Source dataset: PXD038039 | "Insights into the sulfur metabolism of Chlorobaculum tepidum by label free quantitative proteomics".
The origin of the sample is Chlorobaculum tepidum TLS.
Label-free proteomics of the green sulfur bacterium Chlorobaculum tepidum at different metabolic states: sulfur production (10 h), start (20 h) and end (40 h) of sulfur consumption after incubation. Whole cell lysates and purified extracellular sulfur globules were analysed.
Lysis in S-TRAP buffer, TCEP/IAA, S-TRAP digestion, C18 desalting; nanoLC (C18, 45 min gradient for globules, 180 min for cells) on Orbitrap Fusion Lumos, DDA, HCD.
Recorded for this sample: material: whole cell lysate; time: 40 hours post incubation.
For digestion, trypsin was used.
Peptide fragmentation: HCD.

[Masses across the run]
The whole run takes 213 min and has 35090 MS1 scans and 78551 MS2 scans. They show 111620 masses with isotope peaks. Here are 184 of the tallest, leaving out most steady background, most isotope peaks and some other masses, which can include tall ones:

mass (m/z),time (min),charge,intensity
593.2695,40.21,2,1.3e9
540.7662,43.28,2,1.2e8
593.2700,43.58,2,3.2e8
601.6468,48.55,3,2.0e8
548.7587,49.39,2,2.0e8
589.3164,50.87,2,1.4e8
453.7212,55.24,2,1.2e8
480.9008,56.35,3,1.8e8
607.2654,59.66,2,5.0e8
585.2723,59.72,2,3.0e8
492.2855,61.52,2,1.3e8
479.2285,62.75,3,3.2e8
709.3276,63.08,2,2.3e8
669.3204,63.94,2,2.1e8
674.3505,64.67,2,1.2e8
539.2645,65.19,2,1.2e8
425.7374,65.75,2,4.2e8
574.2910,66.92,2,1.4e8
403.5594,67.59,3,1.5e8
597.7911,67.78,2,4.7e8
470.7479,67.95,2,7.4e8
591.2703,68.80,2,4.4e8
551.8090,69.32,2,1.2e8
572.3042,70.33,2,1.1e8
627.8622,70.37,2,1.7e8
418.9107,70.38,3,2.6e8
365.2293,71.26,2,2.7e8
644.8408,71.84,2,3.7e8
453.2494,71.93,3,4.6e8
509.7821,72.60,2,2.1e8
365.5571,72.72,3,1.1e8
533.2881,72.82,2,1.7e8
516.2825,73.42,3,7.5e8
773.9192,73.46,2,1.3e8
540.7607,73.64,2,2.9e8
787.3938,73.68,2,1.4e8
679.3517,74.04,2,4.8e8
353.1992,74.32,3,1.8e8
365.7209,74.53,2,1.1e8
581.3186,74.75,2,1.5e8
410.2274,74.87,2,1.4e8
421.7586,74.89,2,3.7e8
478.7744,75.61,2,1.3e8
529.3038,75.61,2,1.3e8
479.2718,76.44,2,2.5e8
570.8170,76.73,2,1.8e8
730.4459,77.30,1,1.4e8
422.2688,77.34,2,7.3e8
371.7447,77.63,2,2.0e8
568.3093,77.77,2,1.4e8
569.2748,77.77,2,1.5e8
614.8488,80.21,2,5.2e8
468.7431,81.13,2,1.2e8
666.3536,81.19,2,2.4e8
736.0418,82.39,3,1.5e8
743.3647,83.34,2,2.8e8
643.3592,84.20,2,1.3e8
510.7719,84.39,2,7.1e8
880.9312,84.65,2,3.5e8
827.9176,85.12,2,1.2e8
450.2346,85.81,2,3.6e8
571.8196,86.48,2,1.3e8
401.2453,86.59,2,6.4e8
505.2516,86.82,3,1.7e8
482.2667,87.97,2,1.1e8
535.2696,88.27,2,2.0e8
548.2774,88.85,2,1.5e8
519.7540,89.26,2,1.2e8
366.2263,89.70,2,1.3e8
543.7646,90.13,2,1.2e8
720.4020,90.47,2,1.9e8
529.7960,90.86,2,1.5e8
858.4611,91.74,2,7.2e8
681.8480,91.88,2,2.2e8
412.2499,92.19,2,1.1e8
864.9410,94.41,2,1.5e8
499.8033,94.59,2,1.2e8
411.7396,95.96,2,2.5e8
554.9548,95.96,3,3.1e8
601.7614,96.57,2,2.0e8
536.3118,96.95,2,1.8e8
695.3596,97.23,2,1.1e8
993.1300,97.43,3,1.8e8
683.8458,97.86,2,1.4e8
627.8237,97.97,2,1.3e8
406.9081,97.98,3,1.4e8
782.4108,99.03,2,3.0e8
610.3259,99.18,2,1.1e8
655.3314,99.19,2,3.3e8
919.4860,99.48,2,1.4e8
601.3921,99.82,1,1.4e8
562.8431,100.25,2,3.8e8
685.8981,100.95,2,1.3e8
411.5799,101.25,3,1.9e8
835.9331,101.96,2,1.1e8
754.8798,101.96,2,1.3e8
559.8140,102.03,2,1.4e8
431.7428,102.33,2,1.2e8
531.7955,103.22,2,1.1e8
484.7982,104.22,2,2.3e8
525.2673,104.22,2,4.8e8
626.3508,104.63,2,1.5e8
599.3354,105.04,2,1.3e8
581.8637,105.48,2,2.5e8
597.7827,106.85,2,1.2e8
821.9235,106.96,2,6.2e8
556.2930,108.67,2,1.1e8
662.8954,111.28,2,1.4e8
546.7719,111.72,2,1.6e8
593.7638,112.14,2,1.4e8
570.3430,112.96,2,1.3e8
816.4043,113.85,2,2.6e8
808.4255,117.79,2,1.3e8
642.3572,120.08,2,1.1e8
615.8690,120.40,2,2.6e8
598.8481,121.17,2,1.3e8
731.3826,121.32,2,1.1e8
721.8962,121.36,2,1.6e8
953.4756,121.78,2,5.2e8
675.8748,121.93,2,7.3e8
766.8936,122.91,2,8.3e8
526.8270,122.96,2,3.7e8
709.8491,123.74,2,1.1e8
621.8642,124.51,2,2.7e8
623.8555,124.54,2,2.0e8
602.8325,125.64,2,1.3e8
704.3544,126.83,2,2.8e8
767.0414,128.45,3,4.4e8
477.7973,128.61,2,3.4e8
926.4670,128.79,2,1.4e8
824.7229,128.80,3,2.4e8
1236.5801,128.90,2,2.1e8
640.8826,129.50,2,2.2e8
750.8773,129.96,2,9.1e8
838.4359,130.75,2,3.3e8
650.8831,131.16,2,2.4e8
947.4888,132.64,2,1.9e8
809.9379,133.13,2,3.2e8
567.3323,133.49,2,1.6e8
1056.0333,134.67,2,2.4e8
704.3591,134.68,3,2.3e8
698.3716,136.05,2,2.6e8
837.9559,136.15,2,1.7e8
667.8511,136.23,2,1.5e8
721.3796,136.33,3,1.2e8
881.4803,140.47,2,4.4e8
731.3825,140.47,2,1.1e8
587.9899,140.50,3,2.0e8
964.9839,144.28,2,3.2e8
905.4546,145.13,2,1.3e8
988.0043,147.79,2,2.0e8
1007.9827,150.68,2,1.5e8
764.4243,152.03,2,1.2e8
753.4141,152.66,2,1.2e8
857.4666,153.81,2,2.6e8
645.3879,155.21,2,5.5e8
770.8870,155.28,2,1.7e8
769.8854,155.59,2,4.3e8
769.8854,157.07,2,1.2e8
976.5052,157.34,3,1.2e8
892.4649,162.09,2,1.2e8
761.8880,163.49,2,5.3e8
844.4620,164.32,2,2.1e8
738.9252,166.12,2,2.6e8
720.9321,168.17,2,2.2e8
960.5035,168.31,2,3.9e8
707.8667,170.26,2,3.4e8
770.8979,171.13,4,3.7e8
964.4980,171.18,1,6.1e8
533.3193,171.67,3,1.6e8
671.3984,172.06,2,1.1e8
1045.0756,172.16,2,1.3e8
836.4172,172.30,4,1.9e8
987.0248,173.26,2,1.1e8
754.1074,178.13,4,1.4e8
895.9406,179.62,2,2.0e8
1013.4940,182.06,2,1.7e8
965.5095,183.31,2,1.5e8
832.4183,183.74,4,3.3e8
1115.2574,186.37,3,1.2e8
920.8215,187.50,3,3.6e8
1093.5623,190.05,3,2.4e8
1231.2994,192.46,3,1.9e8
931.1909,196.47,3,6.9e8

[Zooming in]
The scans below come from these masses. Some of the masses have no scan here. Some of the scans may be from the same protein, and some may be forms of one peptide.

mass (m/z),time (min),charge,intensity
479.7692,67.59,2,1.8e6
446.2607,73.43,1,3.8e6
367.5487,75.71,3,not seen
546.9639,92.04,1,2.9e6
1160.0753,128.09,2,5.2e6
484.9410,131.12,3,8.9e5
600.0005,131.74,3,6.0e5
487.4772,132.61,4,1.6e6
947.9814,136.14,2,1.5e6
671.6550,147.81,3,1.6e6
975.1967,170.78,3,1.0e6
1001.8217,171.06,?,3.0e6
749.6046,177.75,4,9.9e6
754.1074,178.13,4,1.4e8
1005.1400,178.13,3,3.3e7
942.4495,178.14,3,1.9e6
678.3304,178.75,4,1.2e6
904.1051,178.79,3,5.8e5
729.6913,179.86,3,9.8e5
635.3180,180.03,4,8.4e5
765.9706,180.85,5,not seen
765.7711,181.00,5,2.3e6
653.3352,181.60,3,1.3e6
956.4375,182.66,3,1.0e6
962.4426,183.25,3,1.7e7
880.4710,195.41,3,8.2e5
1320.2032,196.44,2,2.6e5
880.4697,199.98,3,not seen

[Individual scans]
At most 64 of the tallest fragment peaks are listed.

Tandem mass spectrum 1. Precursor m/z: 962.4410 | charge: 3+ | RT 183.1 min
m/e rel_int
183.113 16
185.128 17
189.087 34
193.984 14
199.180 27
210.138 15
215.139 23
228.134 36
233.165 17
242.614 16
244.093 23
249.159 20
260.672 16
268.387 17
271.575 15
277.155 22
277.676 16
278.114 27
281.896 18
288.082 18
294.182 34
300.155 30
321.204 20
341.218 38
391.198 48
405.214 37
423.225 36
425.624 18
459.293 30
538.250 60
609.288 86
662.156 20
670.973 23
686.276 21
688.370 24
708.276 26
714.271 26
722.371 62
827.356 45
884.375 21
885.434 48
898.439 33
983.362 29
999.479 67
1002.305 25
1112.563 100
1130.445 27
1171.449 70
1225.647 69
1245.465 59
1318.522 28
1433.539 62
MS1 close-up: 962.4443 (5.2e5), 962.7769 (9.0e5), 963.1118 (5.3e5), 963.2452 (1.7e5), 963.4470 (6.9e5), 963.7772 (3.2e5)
Sequence: STDGDTHLGGDDFDQVIINYLADEFK (99%)
Peak identities: 1112.563: y9, 609.288: y5, 1171.449: b12, 1225.647: y10, 999.479: y8, 722.371: y6, 1433.539: b14, 538.250: y4, 885.434: y7, 391.198: int. INY, 827.356: b8, 341.218: int. QVI, 405.214: y3-H2O, 423.225: y3, 228.134: int. QV, 189.087: b2, 294.182: y2, 300.155: int. LAD, 1318.522: b13, 278.114: int. NY, 714.271: b7, 708.276: b14-H2O^2+, 244.093: int. DQ, 277.155: y2-NH3, 686.276: a7, 884.375: b9, 288.082: int. DGD, 185.128: int. LA

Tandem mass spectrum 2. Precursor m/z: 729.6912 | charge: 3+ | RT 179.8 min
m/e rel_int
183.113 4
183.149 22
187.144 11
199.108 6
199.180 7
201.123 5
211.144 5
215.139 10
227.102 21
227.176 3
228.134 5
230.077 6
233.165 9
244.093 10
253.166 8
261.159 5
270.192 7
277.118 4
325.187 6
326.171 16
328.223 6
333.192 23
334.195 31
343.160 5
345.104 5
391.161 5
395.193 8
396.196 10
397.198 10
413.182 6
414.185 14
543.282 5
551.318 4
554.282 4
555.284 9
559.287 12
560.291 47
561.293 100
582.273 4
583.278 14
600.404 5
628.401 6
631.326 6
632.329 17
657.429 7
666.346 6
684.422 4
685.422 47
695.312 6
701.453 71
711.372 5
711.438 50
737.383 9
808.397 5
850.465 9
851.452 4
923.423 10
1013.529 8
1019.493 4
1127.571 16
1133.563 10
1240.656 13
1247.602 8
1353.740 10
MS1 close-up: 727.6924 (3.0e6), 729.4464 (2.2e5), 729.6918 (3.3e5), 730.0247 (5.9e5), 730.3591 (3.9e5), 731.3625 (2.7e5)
Sequence: GGDDFDQVIINYLADEFKK (90%)
Peak identities: 1127.571: y9, 1240.656: y10, 1353.740: y11, 555.284: y9-H2O^2+, 737.383: y6, 850.465: y7, 1013.529: y8, 230.077: b3, 666.346: y5, 345.104: b4, 551.318: y4

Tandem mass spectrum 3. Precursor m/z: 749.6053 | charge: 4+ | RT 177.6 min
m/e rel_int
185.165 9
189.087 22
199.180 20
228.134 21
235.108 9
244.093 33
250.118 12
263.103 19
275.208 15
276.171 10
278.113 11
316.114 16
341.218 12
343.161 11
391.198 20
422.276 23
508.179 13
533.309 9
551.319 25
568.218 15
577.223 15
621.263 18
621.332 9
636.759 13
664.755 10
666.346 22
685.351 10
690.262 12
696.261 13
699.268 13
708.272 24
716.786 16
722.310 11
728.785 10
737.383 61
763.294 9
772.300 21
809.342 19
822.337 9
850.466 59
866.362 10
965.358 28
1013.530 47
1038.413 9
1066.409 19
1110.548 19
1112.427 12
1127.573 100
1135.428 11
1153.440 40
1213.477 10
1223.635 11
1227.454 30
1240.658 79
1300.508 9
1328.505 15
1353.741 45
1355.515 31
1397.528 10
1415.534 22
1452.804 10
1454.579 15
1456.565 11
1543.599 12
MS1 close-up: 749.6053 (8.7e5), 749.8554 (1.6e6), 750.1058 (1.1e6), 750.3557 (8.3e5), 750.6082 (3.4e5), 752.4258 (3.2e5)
Sequence: STDGD[Dehydrated]THLGGDDFDQVIINYLADEFKK (30%); else STDGDT[Dehydrated]HLGGDDFDQVIINYLADEFKK (30%); else STD[Dehydrated]GDTHLGGDDFDQVIINYLADEFKK (25%)
The doubt is over which residue is modified.
Peak identities for the first candidate: 1127.573: y9, 1240.658: y10, 737.383: y6, 850.466: y7, 1013.530: y8, 1353.741: y11, 1153.440: b12, 244.093: int. DQ, 551.319: y4, 708.272: b14^2+, 422.276: y3, 1415.534: b14, 666.346: y5, 189.087: b2, 228.134: int. QV, 772.300: b15^2+, 391.198: int. INY, 809.342: b8, 1110.548: y9-NH3, 263.103: int. DF, 316.114: int. ADE, 568.218: b12-H2O^2+, 275.208: y2, 577.223: b12^2+, 699.268: b14-H2O^2+, 696.261: b7, 341.218: int. QVI, 1543.599: b15, 250.118: int. NY-CO, 343.161: int. DQV, 278.113: int. NY, 1135.428: b12-H2O, 1223.635: y10-NH3, 276.171: int. FK, 866.362: b9, 1397.528: b14-H2O, 1452.804: y12, 1300.508: b13, 235.108: int. DF-CO, 763.294: b15-H2O^2+, 1038.413: b11, 533.309: y4-H2O

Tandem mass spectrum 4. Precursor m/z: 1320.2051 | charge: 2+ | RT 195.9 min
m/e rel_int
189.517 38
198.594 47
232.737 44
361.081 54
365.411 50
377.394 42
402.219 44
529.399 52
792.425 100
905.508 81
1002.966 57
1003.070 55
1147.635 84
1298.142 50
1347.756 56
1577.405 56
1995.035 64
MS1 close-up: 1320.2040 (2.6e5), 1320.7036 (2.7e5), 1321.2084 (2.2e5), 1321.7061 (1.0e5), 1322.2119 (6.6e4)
Sequence: VAVFDLGGGTFDISILELGGGVFEVK (60%)
Peak identities: 792.425: y8, 1147.635: y11, 905.508: y9, 1995.035: y20, 1347.756: y13

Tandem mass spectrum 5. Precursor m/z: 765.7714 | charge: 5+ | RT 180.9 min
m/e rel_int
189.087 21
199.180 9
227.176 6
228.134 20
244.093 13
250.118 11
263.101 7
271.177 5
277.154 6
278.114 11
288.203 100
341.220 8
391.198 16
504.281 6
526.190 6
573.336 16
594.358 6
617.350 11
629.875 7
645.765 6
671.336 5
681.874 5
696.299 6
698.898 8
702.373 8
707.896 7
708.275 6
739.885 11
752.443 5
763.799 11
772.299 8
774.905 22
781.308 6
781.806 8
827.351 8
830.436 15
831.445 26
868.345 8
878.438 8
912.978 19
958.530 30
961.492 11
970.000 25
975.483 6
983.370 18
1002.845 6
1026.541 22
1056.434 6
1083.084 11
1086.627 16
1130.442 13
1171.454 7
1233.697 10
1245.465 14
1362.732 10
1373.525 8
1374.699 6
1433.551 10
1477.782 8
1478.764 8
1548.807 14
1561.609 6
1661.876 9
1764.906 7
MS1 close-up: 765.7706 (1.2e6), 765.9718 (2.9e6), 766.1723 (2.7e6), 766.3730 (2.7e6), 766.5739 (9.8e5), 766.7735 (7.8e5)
Compared with scan 1, this peptide measures about 939.52 Da heavier. The peaks in common include scan 1's b2, b8, b12 and b14. Moved by the same mass: scan 1's y2 to 1233.697 (y10 here), y3 to 1362.732 (y11 here), y5 to 1548.807 (y13 here), y6 to 1661.876 (y14 here).
Sequence: STDGDTHLGGDDFDQVIINYLADEFKKQEGIDLR (99%)
Peak identities: 288.203: y2, 958.530: y8, 831.445: y14^2+, 970.000: y16^2+, 774.905: y13^2+, 1026.541: y17^2+, 189.087: b2, 228.134: int. QV, 912.978: y15^2+, 573.336: y5, 1086.627: y9, 391.198: int. INY, 830.436: y7, 1548.807: y13, 244.093: int. DQ, 250.118: int. NY-CO, 278.114: int. NY, 1083.084: y18^2+, 617.350: y10^2+, 961.492: y16-NH3^2+, 1362.732: y11, 1233.697: y10, 1433.551: b14, 199.180: int. II-CO, 1661.876: y14, 341.220: int. QVI, 827.351: b8, 781.806: b15^2+ 13C, 772.299: b15-H2O^2+, 702.373: y6, 263.101: int. DF, 1171.454: b12, 504.281: int. IINY, 277.154: int. YL, 781.308: b15^2+, 227.176: int. II, 708.275: b14-H2O^2+, 1056.434: b11, 1561.609: b15, 681.874: y11^2+, 271.177: y2-NH3

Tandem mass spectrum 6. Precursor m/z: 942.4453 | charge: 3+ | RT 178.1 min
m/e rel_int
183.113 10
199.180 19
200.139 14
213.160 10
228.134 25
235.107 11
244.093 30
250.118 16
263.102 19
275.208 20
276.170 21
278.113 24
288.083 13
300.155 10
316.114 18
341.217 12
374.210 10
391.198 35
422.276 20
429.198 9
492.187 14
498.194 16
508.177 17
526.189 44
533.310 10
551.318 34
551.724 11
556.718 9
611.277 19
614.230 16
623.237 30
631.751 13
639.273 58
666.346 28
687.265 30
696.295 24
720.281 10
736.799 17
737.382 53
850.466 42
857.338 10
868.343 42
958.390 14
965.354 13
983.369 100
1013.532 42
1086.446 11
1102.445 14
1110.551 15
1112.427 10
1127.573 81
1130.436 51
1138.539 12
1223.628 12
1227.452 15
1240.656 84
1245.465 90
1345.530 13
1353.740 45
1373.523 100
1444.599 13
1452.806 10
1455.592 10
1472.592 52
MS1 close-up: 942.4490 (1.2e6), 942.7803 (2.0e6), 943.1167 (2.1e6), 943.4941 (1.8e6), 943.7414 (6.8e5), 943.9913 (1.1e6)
Relative to scan 2, this peptide measures about 638.26 Da heavier. Shared peaks include that scan's y4, y5, y6, y7, y8, y9, y10 and y11. Shifted by that mass: that scan's b3 to 868.343 (b9 here), b4 to 983.369 (b10 here).
Sequence: DGDTHLGGDDFDQVIINYLADEFKK (99%)
Peak identities: 983.369: b10, 1373.523: b13, 1245.465: b12, 1240.656: y10, 1127.573: y9, 639.273: b6, 737.382: y6, 1472.592: b14, 1130.436: b11, 1353.740: y11, 526.189: b5, 1013.532: y8, 850.466: y7, 868.343: b9, 391.198: int. INY, 551.318: y4, 244.093: int. DQ, 623.237: b12^2+, 687.265: b13^2+, 666.346: y5, 228.134: int. QV, 696.295: b7, 278.113: int. NY, 276.170: int. FK, 275.208: y2, 422.276: y3, 611.277: a6, 263.102: int. DF, 316.114: int. ADE, 736.799: b14^2+, 508.177: b5-H2O, 498.194: a5, 250.118: int. NY-CO, 614.230: b12-H2O^2+, 1227.452: b12-H2O, 1110.551: y9-NH3, 200.139: int. QV-CO, 492.187: b10^2+, 1102.445: a11, 1444.599: a14, 965.354: b10-H2O, 1345.530: a13, 288.083: b3, 1223.628: y10-NH3, 341.217: int. QVI, 235.107: int. DF-CO, 1452.806: y12, 213.160: int. VI, 533.310: y4-H2O, 1112.427: b11-H2O, 300.155: int. LAD, 429.198: int. LADE, 556.718: b11-H2O^2+

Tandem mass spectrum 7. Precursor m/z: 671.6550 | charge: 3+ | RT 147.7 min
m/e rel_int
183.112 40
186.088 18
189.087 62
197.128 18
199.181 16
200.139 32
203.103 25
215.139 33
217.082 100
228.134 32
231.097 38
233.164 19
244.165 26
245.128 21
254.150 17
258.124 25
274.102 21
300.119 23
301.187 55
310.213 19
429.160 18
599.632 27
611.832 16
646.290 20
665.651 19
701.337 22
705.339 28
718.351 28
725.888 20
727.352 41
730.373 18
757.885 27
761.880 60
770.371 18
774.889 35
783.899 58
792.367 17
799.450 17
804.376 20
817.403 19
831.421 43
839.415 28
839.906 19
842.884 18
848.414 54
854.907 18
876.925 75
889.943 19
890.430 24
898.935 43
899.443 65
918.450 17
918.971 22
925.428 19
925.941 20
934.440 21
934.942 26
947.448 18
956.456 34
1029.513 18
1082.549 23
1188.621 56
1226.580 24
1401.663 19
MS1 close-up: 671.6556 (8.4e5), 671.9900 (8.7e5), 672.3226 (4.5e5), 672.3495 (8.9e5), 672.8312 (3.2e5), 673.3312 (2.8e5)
Sequence: unknown

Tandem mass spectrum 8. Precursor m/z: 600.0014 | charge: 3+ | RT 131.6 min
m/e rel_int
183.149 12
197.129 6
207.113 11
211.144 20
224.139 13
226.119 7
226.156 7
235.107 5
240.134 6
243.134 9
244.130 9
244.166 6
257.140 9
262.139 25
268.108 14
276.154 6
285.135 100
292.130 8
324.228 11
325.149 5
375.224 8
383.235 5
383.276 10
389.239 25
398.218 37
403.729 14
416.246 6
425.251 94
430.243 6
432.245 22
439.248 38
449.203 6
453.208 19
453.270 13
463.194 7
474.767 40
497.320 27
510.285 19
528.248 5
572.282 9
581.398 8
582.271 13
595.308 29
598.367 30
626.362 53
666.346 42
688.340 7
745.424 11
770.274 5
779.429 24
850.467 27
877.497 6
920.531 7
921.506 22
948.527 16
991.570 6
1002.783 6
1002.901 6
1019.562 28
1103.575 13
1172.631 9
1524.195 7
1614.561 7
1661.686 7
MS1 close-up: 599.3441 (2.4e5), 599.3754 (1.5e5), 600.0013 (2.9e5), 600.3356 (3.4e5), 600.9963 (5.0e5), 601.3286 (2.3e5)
Sequence: RIINEPT[Dehydrated]AAALAYGLDK (85%)
Peak identities: 626.362: b5, 666.346: y6, 474.767: b9^2+, 439.248: b8^2+, 598.367: a5, 595.308: y5, 1019.562: b10, 497.320: b4, 850.467: y8, 262.139: y2, 779.429: y7, 432.245: y4, 921.506: y9, 510.285: b10^2+, 948.527: b9, 403.729: b7^2+, 207.113: int. AY-CO, 383.276: b3, 244.130: y2-H2O, 1172.631: y12, 292.130: int. AYG, 375.224: y3, 226.119: int. T[Dehydrated]AA, 920.531: a9, 430.243: b8-H2O^2+, 449.203: int. YGLD, 991.570: a10, 877.497: b8, 235.107: int. AY

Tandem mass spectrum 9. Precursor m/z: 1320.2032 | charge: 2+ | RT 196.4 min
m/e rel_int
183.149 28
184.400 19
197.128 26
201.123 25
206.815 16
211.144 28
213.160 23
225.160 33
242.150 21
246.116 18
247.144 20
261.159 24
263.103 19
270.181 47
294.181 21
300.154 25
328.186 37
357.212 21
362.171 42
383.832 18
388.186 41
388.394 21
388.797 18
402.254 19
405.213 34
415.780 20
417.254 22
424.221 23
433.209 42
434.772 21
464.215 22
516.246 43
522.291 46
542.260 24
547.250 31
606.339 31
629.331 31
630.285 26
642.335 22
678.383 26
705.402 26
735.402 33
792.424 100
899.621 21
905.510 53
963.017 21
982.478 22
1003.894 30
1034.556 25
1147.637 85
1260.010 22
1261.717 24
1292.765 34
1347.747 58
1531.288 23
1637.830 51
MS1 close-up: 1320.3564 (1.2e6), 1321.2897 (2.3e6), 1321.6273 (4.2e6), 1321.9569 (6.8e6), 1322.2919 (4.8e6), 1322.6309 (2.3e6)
Sequence: VAVFDLGGGTFDISILELGGGVFEVK (90%)
Peak identities: 792.424: y8, 1147.637: y11, 1347.747: y13, 905.510: y9, 270.181: b3, 522.291: y4, 362.171: int. VFD, 433.209: int. AVFD, 735.402: y7, 678.383: y6, 300.154: int. ELG, 1034.556: y10, 417.254: b4, 357.212: y3-H2O

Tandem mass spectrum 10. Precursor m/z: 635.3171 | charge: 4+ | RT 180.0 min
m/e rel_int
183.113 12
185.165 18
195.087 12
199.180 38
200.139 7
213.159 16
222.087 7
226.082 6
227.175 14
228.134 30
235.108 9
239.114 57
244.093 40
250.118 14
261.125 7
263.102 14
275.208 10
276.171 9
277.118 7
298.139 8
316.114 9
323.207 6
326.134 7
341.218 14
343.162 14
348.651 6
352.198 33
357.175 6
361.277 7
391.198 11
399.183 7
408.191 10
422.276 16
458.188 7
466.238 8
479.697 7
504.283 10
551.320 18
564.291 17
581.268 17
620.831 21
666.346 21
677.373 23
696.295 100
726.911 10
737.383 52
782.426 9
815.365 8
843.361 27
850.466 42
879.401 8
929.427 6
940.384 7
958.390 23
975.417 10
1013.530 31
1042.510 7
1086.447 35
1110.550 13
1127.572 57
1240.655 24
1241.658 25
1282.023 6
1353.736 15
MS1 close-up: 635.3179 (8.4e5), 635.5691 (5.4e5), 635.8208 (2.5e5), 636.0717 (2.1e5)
Against scan 6, this peptide measures about 287.07 Da lighter. Shared peaks include scan 6's y4, y5, y6, y7, y8, y9, y10 and y11. Moved by the same mass, divided by the ion's charge: that scan's b5 to 239.114 (b2 here), b6 to 352.198 (b3 here), b9 to 581.268 (b6 here), b10 to 696.295 (b7 here), b10^2+ to 348.651 (b7^2+ here).
Sequence: THLGGDDFDQVIINYLADEFKK (99%)
Peak identities: 696.295: b7, 1127.572: y9, 239.114: b2, 737.383: y6, 850.466: y7, 244.093: int. DQ, 199.180: int. II-CO, 1086.447: b10, 352.198: b3, 1013.530: y8, 228.134: int. QV, 843.361: b8, 1241.658: y10 13C, 1240.655: y10, 958.390: b9, 677.373: y11^2+, 666.346: y5, 620.831: y10^2+, 551.320: y4, 185.165: int. VI-CO, 564.291: y9^2+, 581.268: b6, 422.276: y3, 213.159: int. VI, 1353.736: y11, 343.162: int. DQV, 263.102: int. DF, 227.175: int. II, 341.218: int. QVI, 1110.550: y9-NH3, 391.198: int. INY, 275.208: y2, 504.283: int. IINY, 726.911: y12^2+, 782.426: y13-NH3^2+, 235.108: int. DF-CO, 276.171: int. FK, 316.114: int. ADE, 815.365: a8, 466.238: b5, 200.139: int. QV-CO, 479.697: b9^2+, 940.384: b9-H2O, 277.118: int. EF, 348.651: b7^2+

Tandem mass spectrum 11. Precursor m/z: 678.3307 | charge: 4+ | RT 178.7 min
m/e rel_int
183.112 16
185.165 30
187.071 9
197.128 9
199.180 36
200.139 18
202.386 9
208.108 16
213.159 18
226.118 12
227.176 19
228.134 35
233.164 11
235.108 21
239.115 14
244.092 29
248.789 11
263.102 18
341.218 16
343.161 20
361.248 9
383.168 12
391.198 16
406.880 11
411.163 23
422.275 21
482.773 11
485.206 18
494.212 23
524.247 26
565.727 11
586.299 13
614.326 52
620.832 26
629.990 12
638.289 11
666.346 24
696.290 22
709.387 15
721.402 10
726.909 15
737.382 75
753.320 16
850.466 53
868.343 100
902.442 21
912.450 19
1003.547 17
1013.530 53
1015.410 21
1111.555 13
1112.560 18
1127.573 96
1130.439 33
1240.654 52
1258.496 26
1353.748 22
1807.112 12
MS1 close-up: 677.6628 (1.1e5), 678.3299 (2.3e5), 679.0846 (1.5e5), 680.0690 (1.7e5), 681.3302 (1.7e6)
Compared with scan 6, the neutral mass is about 115.02 Da lighter. Shared peaks include scan 6's y3, y5, y6, y7, y8, y9, y10 and y11. Shifted by that mass: that scan's b5 to 411.163 (b4 here), b6 to 524.247 (b5 here), b9 to 753.320 (b8 here), b10 to 868.343 (b9 here), b11 to 1015.410 (b10 here).
Sequence: GDTHLGGDDFDQVIINYLADEFKK (99%)
Peak identities: 868.343: b9, 1127.573: y9, 737.382: y6, 850.466: y7, 1013.530: y8, 1240.654: y10, 199.180: int. II-CO, 228.134: int. QV, 1130.439: b11, 185.165: int. VI-CO, 244.092: int. DQ, 524.247: b5, 1258.496: b12, 620.832: y10^2+, 666.346: y5, 411.163: b4, 1353.748: y11, 1015.410: b10, 235.108: int. DF-CO, 422.275: y3, 343.161: int. DQV, 227.176: int. II, 200.139: int. QV-CO, 263.102: int. DF, 213.159: int. VI, 391.198: int. INY, 753.320: b8, 341.218: int. QVI, 726.909: y12^2+, 239.115: int. TH, 383.168: a4, 638.289: b7, 565.727: b11^2+, 187.071: int. AD

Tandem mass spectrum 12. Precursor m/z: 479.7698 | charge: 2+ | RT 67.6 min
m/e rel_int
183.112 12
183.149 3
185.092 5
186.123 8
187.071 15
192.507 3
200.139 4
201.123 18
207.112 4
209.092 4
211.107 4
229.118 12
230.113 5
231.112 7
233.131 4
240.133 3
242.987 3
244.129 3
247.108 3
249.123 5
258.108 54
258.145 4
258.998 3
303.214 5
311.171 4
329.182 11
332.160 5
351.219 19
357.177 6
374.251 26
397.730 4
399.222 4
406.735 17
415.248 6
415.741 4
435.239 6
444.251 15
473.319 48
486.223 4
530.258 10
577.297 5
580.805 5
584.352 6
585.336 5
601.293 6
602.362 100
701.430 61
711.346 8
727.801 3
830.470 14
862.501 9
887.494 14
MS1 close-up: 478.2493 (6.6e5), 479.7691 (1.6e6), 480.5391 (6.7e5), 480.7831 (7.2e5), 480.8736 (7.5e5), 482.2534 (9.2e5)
Sequence: QEGIDLRK (70%)
Peak identities: 701.430: y6, 258.108: b2, 351.219: y6^2+, 406.735: y7-H2O^2+, 830.470: y7, 230.113: a2, 303.214: y2, 399.222: int. GIDL, 415.741: y7^2+

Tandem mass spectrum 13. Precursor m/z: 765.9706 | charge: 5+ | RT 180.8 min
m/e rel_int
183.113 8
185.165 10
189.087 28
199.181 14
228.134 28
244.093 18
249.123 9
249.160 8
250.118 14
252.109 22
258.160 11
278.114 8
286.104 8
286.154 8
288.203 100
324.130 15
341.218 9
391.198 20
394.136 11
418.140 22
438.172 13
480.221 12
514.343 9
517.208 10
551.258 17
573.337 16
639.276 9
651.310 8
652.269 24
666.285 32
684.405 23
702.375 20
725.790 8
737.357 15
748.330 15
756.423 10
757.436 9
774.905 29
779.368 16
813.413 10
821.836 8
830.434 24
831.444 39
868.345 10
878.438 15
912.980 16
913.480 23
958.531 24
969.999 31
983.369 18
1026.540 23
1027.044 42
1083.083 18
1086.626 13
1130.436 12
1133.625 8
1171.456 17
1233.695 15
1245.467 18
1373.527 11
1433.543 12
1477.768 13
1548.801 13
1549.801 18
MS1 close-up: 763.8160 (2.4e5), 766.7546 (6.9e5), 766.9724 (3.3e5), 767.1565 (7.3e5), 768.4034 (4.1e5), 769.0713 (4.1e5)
Sequence: STDGDTHLGGDDFDQVIINYLADEFKKQEGIDLR selected as M+1 (98%)
Peak identities: 288.203: y2, 1027.044: y17^2+ 13C, 831.444: y14^2+, 969.999: y16^2+, 774.905: y13^2+, 189.087: b2, 228.134: int. QV, 830.434: y7, 958.531: y8, 913.480: y15^2+ 13C, 1026.540: y17^2+, 391.198: int. INY, 702.375: y6, 1083.083: y18^2+, 244.093: int. DQ, 1549.801: y13 13C, 1171.456: b12, 573.337: y5, 912.980: y15^2+, 1233.695: y10, 250.118: int. NY-CO, 1086.626: y9, 1477.768: y12, 1548.801: y13, 1433.543: b14, 813.413: y7-NH3, 341.218: int. QVI, 821.836: b16-H2O^2+, 278.114: int. NY, 286.104: b3-H2O

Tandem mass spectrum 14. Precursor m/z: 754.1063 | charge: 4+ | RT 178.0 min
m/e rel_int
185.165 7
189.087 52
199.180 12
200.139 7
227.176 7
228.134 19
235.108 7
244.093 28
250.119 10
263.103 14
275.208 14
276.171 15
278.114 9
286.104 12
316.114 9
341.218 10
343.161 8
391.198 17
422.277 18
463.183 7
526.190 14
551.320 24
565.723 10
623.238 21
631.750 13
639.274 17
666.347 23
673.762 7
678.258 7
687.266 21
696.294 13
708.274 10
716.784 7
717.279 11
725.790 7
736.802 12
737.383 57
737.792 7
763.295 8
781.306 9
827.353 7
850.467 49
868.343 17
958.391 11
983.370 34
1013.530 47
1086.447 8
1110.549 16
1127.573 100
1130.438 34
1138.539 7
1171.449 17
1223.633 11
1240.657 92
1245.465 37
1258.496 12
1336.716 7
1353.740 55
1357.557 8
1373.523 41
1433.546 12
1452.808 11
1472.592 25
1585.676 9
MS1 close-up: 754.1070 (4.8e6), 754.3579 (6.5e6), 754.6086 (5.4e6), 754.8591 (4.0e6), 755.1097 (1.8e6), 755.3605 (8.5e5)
Against scan 1, the neutral mass is about 128.09 Da heavier. The peaks in common include scan 1's b2, b8, b12 and b14. Moved by the same mass: scan 1's y2 to 422.277 (y3 here), y3 to 551.320 (y4 here), y4 to 666.347 (y5 here), y5 to 737.383 (y6 here), y6 to 850.467 (y7 here).
Sequence: STDGDTHLGGDDFDQVIINYLADEFKK (99%)
Peak identities: 1127.573: y9, 1240.657: y10, 737.383: y6, 1353.740: y11, 189.087: b2, 850.467: y7, 1013.530: y8, 244.093: int. DQ, 551.320: y4, 666.347: y5, 228.134: int. QV, 422.277: y3, 391.198: int. INY, 1171.449: b12, 1110.549: y9-NH3, 276.171: int. FK, 263.103: int. DF, 275.208: y2, 199.180: int. II-CO, 286.104: b3-H2O, 1433.546: b14, 1223.633: y10-NH3, 1452.808: y12, 717.279: b14^2+, 341.218: int. QVI, 250.119: int. NY-CO, 708.274: b14-H2O^2+, 278.114: int. NY, 316.114: int. ADE, 781.306: b15^2+, 343.161: int. DQV, 463.183: int. ADEF, 235.108: int. DF-CO, 1336.716: y11-NH3, 227.176: int. II, 200.139: int. QV-CO, 827.353: b8

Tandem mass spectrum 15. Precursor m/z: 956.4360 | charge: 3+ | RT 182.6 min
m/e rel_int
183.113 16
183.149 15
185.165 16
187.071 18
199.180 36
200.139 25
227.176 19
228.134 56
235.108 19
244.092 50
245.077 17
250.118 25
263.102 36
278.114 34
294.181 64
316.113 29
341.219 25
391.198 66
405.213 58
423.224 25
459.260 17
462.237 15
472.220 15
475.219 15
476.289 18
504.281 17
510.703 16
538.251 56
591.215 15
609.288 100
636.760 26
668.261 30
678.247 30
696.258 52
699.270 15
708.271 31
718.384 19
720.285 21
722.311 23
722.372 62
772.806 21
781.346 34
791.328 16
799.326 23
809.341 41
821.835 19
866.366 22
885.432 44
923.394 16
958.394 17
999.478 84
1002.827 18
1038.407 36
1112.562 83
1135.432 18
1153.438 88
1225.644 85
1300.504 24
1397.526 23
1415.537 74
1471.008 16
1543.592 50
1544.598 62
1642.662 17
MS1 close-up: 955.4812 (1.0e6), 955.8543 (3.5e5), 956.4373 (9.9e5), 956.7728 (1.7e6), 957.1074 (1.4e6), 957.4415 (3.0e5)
Sequence: STDGD[Dehydrated]THLGGDDFDQVIINYLADEFK (20%); else STD[Dehydrated]GDTHLGGDDFDQVIINYLADEFK (20%); else STDGDT[Dehydrated]HLGGDDFDQVIINYLADEFK (20%); else ST[Dehydrated]DGDTHLGGDDFDQVIINYLADEFK (20%)
The doubt is over which residue is modified.
Peak identities for the first candidate: 609.288: y5, 1153.438: b12, 1225.644: y10, 999.478: y8, 1112.562: y9, 1415.537: b14, 391.198: int. INY, 294.181: y2, 1544.598: b15 13C, 722.372: y6, 405.213: y3-H2O, 538.251: y4, 228.134: int. QV, 696.258: b7, 244.092: int. DQ, 1543.592: b15, 885.432: y7, 809.341: b8, 199.180: int. II-CO, 263.102: int. DF, 1038.407: b11, 278.114: int. NY, 781.346: a8, 708.271: b14^2+, 678.247: b7-H2O, 668.261: a7, 316.113: int. ADE, 250.118: int. NY-CO, 200.139: int. QV-CO, 341.219: int. QVI, 423.224: y3, 1300.504: b13, 1397.526: b14-H2O, 866.366: b9, 235.108: int. DF-CO, 821.835: b16^2+, 227.176: int. II, 1135.432: b12-H2O, 187.071: int. AD, 504.281: int. IINY, 1642.662: b16, 245.077: int. DE, 791.328: b8-H2O, 510.703: b11-H2O^2+, 923.394: b10, 462.237: int. NYLA, 699.270: b14-H2O^2+

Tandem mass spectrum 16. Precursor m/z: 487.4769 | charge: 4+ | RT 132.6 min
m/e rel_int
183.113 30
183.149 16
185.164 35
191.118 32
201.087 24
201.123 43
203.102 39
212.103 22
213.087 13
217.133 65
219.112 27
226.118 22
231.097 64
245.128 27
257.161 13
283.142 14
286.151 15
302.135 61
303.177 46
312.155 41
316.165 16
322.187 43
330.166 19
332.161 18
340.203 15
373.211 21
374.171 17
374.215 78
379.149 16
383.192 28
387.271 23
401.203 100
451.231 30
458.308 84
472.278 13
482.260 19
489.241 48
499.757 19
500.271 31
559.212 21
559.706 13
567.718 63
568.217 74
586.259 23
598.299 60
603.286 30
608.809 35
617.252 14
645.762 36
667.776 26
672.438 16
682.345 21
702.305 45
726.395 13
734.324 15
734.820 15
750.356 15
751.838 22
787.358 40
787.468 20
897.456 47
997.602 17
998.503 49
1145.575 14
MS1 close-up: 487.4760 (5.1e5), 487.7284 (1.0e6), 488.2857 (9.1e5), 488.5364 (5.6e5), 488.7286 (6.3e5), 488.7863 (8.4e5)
Sequence: unassigned

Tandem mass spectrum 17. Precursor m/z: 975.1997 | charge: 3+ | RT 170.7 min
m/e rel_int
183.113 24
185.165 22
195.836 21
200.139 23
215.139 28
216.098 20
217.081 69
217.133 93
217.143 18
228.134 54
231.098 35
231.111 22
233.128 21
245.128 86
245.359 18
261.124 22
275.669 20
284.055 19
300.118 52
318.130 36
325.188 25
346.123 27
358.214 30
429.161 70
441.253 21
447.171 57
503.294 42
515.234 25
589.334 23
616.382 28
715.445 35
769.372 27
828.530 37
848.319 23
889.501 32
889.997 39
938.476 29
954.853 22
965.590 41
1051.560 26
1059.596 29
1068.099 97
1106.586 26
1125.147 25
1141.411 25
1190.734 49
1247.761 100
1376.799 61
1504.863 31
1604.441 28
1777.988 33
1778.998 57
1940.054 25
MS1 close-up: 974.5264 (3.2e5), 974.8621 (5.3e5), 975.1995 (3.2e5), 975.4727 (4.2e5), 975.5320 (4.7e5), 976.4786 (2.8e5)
Sequence: TDTEINLPFITATQEGPKHLVINLTR selected as M+2 (99%)
Peak identities: 1247.761: y11, 1068.099: y19^2+, 217.133: int. PF-CO, 245.128: int. PF, 429.161: b4-H2O, 217.081: b2, 1376.799: y12, 447.171: b4, 1778.998: y16 13C, 228.134: int. IN, 300.118: b3-H2O, 1190.734: y10, 503.294: y4, 965.590: y8, 889.997: y16^2+ 13C, 828.530: y7, 318.130: b3, 715.445: y6, 231.098: int. TE, 1777.988: y16, 889.501: y16^2+, 1504.863: y13, 358.214: int. LPF, 1059.596: y19-NH3^2+, 616.382: y5, 215.139: int. IT, 346.123: int. DTE, 769.372: b7-H2O, 325.188: int. NLP, 200.139: int. IN-CO

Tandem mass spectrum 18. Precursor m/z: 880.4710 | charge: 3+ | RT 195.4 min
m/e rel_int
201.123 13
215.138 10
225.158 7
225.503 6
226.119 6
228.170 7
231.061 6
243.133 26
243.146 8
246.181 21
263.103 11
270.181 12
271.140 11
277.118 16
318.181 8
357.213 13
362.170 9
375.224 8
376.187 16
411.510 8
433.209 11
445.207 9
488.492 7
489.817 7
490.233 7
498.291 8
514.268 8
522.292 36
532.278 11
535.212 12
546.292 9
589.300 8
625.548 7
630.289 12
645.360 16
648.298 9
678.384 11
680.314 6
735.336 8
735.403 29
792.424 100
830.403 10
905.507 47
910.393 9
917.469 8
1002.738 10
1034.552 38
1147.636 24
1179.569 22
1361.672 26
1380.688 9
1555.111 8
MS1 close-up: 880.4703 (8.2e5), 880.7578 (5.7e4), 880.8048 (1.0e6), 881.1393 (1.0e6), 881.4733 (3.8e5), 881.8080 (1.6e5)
The same neutral mass as scan 9, in a different charge state. Recurring here: scan 9's b3, y4, y6, y7, y8, y9, y10 and y11.
Sequence: VAVFDLGGGTFDISILELGGGVFEVK (99%)
Peak identities: 792.424: y8, 905.507: y9, 1034.552: y10, 522.292: y4, 735.403: y7, 1361.672: b14-H2O, 243.133: int. LE, 1147.636: y11, 1179.569: b12, 246.181: y2, 645.360: b6, 277.118: int. FE, 376.187: int. FDL, 201.123: int. IS, 357.213: y3-H2O, 270.181: b3, 433.209: int. AVFD, 263.103: int. FD, 271.140: int. GGGV, 678.384: y6, 532.278: b5, 215.138: int. LE-CO, 362.170: int. VFD, 917.469: b10, 514.268: b5-H2O, 375.224: y3, 318.181: int. AVF, 228.170: y2-H2O

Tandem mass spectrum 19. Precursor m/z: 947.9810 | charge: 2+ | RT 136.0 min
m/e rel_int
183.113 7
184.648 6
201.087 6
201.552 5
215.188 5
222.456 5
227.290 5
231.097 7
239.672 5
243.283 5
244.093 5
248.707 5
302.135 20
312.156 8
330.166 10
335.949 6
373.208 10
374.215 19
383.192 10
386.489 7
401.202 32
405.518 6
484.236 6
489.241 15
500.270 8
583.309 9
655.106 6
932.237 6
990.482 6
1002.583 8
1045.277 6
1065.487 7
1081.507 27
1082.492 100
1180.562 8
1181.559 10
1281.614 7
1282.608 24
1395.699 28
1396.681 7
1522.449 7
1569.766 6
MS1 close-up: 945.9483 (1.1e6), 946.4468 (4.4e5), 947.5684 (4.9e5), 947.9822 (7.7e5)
Sequence: VTEAVITVPAYFN[Deamidated]DAQR (95%)
Peak identities: 1082.492: y9, 401.202: b4, 1395.699: y12, 1282.608: y11, 302.135: int. TEA, 374.215: y3, 489.241: y4, 383.192: b4-H2O, 1181.559: y10, 373.208: a4, 330.166: b3, 312.156: b3-H2O, 500.270: b5, 183.113: b2-H2O, 231.097: int. TE, 201.087: int. EA

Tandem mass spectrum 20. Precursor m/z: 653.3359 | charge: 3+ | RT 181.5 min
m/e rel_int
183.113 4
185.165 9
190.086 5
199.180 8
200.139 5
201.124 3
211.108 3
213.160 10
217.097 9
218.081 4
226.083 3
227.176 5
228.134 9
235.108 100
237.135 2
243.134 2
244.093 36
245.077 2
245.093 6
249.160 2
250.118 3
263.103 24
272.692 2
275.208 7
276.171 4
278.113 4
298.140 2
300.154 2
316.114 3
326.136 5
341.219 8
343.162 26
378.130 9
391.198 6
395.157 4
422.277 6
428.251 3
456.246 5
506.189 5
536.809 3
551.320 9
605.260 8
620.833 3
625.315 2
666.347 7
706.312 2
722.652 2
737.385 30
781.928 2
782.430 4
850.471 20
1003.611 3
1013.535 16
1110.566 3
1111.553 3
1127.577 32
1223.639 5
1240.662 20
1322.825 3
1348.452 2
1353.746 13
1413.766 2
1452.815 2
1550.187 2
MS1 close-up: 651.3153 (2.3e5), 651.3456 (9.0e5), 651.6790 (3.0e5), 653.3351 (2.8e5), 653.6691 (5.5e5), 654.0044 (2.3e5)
Compared with scan 2, the neutral mass is about 229.07 Da lighter. Recurring here: that scan's y4, y5, y6, y7, y8, y9, y10 and y11.
Sequence: DFDQVIINYLADEFKK (99%)
Peak identities: 235.108: a2, 244.093: int. DQ, 1127.577: y9, 737.385: y6, 343.162: int. DQV, 263.103: b2, 1240.662: y10, 850.471: y7, 1013.535: y8, 1353.746: y11, 213.160: int. VI, 185.165: int. VI-CO, 551.320: y4, 378.130: b3, 228.134: int. QV, 199.180: int. II-CO, 341.219: int. QVI, 605.260: b5, 275.208: y2, 666.347: y5, 391.198: int. INY, 245.093: b2-H2O, 422.277: y3, 200.139: int. QV-CO, 506.189: b4, 456.246: int. DQVI, 1223.639: y10-NH3, 227.176: int. II, 782.430: y13-NH3^2+, 278.113: int. NY, 276.171: int. FK, 620.833: y10^2+, 250.118: int. NY-CO, 316.114: int. ADE, 1452.815: y12, 245.077: int. DE, 781.928: y13-H2O^2+, 300.154: int. LAD

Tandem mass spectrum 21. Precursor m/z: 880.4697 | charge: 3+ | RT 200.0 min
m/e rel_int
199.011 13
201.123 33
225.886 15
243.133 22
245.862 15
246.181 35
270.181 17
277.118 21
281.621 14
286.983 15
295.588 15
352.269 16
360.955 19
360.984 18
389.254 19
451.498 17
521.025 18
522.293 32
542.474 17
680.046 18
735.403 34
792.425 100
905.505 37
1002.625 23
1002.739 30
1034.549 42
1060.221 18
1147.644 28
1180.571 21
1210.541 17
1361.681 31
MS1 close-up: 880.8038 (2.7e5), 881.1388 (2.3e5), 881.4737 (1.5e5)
Same precursor as scan 18, but 5 min later. Shared peaks include that scan's b3, y2, y4, y7, y8, y9, y10 and y11.
Sequence: VAVFDLGGGTFDISILELGGGVFEVK (90%)
Peak identities: 792.425: y8, 1034.549: y10, 905.505: y9, 246.181: y2, 735.403: y7, 201.123: int. IS, 522.293: y4, 1361.681: b14-H2O, 1147.644: y11, 243.133: int. LE, 277.118: int. FE, 270.181: b3

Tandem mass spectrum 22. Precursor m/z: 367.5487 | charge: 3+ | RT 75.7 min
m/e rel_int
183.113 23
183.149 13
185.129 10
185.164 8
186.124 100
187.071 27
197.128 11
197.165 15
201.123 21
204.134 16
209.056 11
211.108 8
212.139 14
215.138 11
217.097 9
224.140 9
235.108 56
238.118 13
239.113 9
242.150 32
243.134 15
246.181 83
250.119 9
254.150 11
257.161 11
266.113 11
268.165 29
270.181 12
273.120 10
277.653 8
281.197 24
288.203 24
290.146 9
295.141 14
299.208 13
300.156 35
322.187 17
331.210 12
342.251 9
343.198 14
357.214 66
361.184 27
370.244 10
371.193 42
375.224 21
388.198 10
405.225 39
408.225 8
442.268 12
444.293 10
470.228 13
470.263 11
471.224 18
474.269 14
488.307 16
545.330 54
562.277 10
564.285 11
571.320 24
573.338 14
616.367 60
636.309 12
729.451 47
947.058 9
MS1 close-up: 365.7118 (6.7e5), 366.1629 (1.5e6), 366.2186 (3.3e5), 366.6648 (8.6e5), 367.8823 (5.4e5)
Sequence: DAGKIAGLEVK (99%)
Peak identities: 246.181: y2, 357.214: y3-H2O, 616.367: y6, 545.330: y5, 729.451: y7, 371.193: int. AGLE, 300.156: int. GLE, 242.150: int. IAG, 187.071: b2, 375.224: y3, 488.307: y4, 299.208: int. GKI, 257.161: int. AGK, 370.244: int. AGKI

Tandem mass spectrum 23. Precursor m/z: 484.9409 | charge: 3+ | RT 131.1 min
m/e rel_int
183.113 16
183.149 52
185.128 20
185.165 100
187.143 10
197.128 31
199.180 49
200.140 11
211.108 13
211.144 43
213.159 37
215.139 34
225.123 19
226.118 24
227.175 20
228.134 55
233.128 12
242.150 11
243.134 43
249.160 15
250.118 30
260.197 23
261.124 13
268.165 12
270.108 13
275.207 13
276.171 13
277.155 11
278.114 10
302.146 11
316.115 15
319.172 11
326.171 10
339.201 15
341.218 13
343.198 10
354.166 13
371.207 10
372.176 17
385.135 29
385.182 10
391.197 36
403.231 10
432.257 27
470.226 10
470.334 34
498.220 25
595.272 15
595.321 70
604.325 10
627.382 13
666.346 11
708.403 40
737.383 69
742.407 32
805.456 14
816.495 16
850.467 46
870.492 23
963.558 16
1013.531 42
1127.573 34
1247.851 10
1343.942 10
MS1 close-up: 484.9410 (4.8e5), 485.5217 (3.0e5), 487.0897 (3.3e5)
Relative to scan 20, the neutral mass is about 505.18 Da lighter. The peaks in common include that scan's y2, y5, y6, y7, y8 and y9.
Sequence: VIINYLADEFKK (99%)
Peak identities: 185.165: a2, 737.383: y6, 850.467: y7, 1013.531: y8, 213.159: b2, 391.197: int. INY, 1127.573: y9, 316.115: int. ADE, 275.207: y2, 341.218: int. IIN, 666.346: y5

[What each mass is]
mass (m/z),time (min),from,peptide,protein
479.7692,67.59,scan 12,QEGIDLRK (uncertain),"dnaK, if the peptide is right"
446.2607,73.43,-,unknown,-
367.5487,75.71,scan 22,DAGKIAGLEVK,dnaK
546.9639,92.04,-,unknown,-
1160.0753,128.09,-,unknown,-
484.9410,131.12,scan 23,VIINYLADEFKK,dnaK
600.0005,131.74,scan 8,RIINEPT[Dehydrated]AAALAYGLDK,dnaK
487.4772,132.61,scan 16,unknown,-
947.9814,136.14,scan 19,VTEAVITVPAYFN[Deamidated]DAQR,dnaK
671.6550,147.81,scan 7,unknown,-
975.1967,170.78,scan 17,TDTEINLPFITATQEGPKHLVINLTR selected as M+2,dnaK
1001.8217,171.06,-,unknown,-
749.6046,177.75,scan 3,STDGD[Dehydrated]THLGGDDFDQVIINYLADEFKK (site uncertain),dnaK
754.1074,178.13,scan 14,STDGDTHLGGDDFDQVIINYLADEFKK,dnaK
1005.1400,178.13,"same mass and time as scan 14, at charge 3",STDGDTHLGGDDFDQVIINYLADEFKK,dnaK
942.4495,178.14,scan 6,DGDTHLGGDDFDQVIINYLADEFKK,dnaK
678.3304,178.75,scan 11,GDTHLGGDDFDQVIINYLADEFKK,dnaK
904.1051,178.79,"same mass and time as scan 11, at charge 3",GDTHLGGDDFDQVIINYLADEFKK,dnaK
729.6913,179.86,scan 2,GGDDFDQVIINYLADEFKK,dnaK
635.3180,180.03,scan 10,THLGGDDFDQVIINYLADEFKK,dnaK
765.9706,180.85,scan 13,STDGDTHLGGDDFDQVIINYLADEFKKQEGIDLR selected as M+1,dnaK
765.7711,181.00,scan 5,STDGDTHLGGDDFDQVIINYLADEFKKQEGIDLR,dnaK
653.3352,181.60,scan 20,DFDQVIINYLADEFKK,dnaK
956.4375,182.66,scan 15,STDGD[Dehydrated]THLGGDDFDQVIINYLADEFK (only a guess),"dnaK, if the peptide is right"
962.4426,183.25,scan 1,STDGDTHLGGDDFDQVIINYLADEFK,dnaK
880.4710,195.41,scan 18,VAVFDLGGGTFDISILELGGGVFEVK,dnaK
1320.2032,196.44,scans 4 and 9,VAVFDLGGGTFDISILELGGGVFEVK,dnaK
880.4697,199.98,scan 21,VAVFDLGGGTFDISILELGGGVFEVK,dnaK

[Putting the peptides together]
- Scans 1, 2, 3, 5, 6, 8, 9, 10, 11, 13, 14, 17, 18, 19, 20, 21, 22 and 23: 14 peptides of Chaperone protein DnaK (dnaK, Q8KEP3). These scans cover residues 132-148, 153-180, 187-246 and 270-295 of its 633 residues. Scans 4, 12 and 15 may belong here too.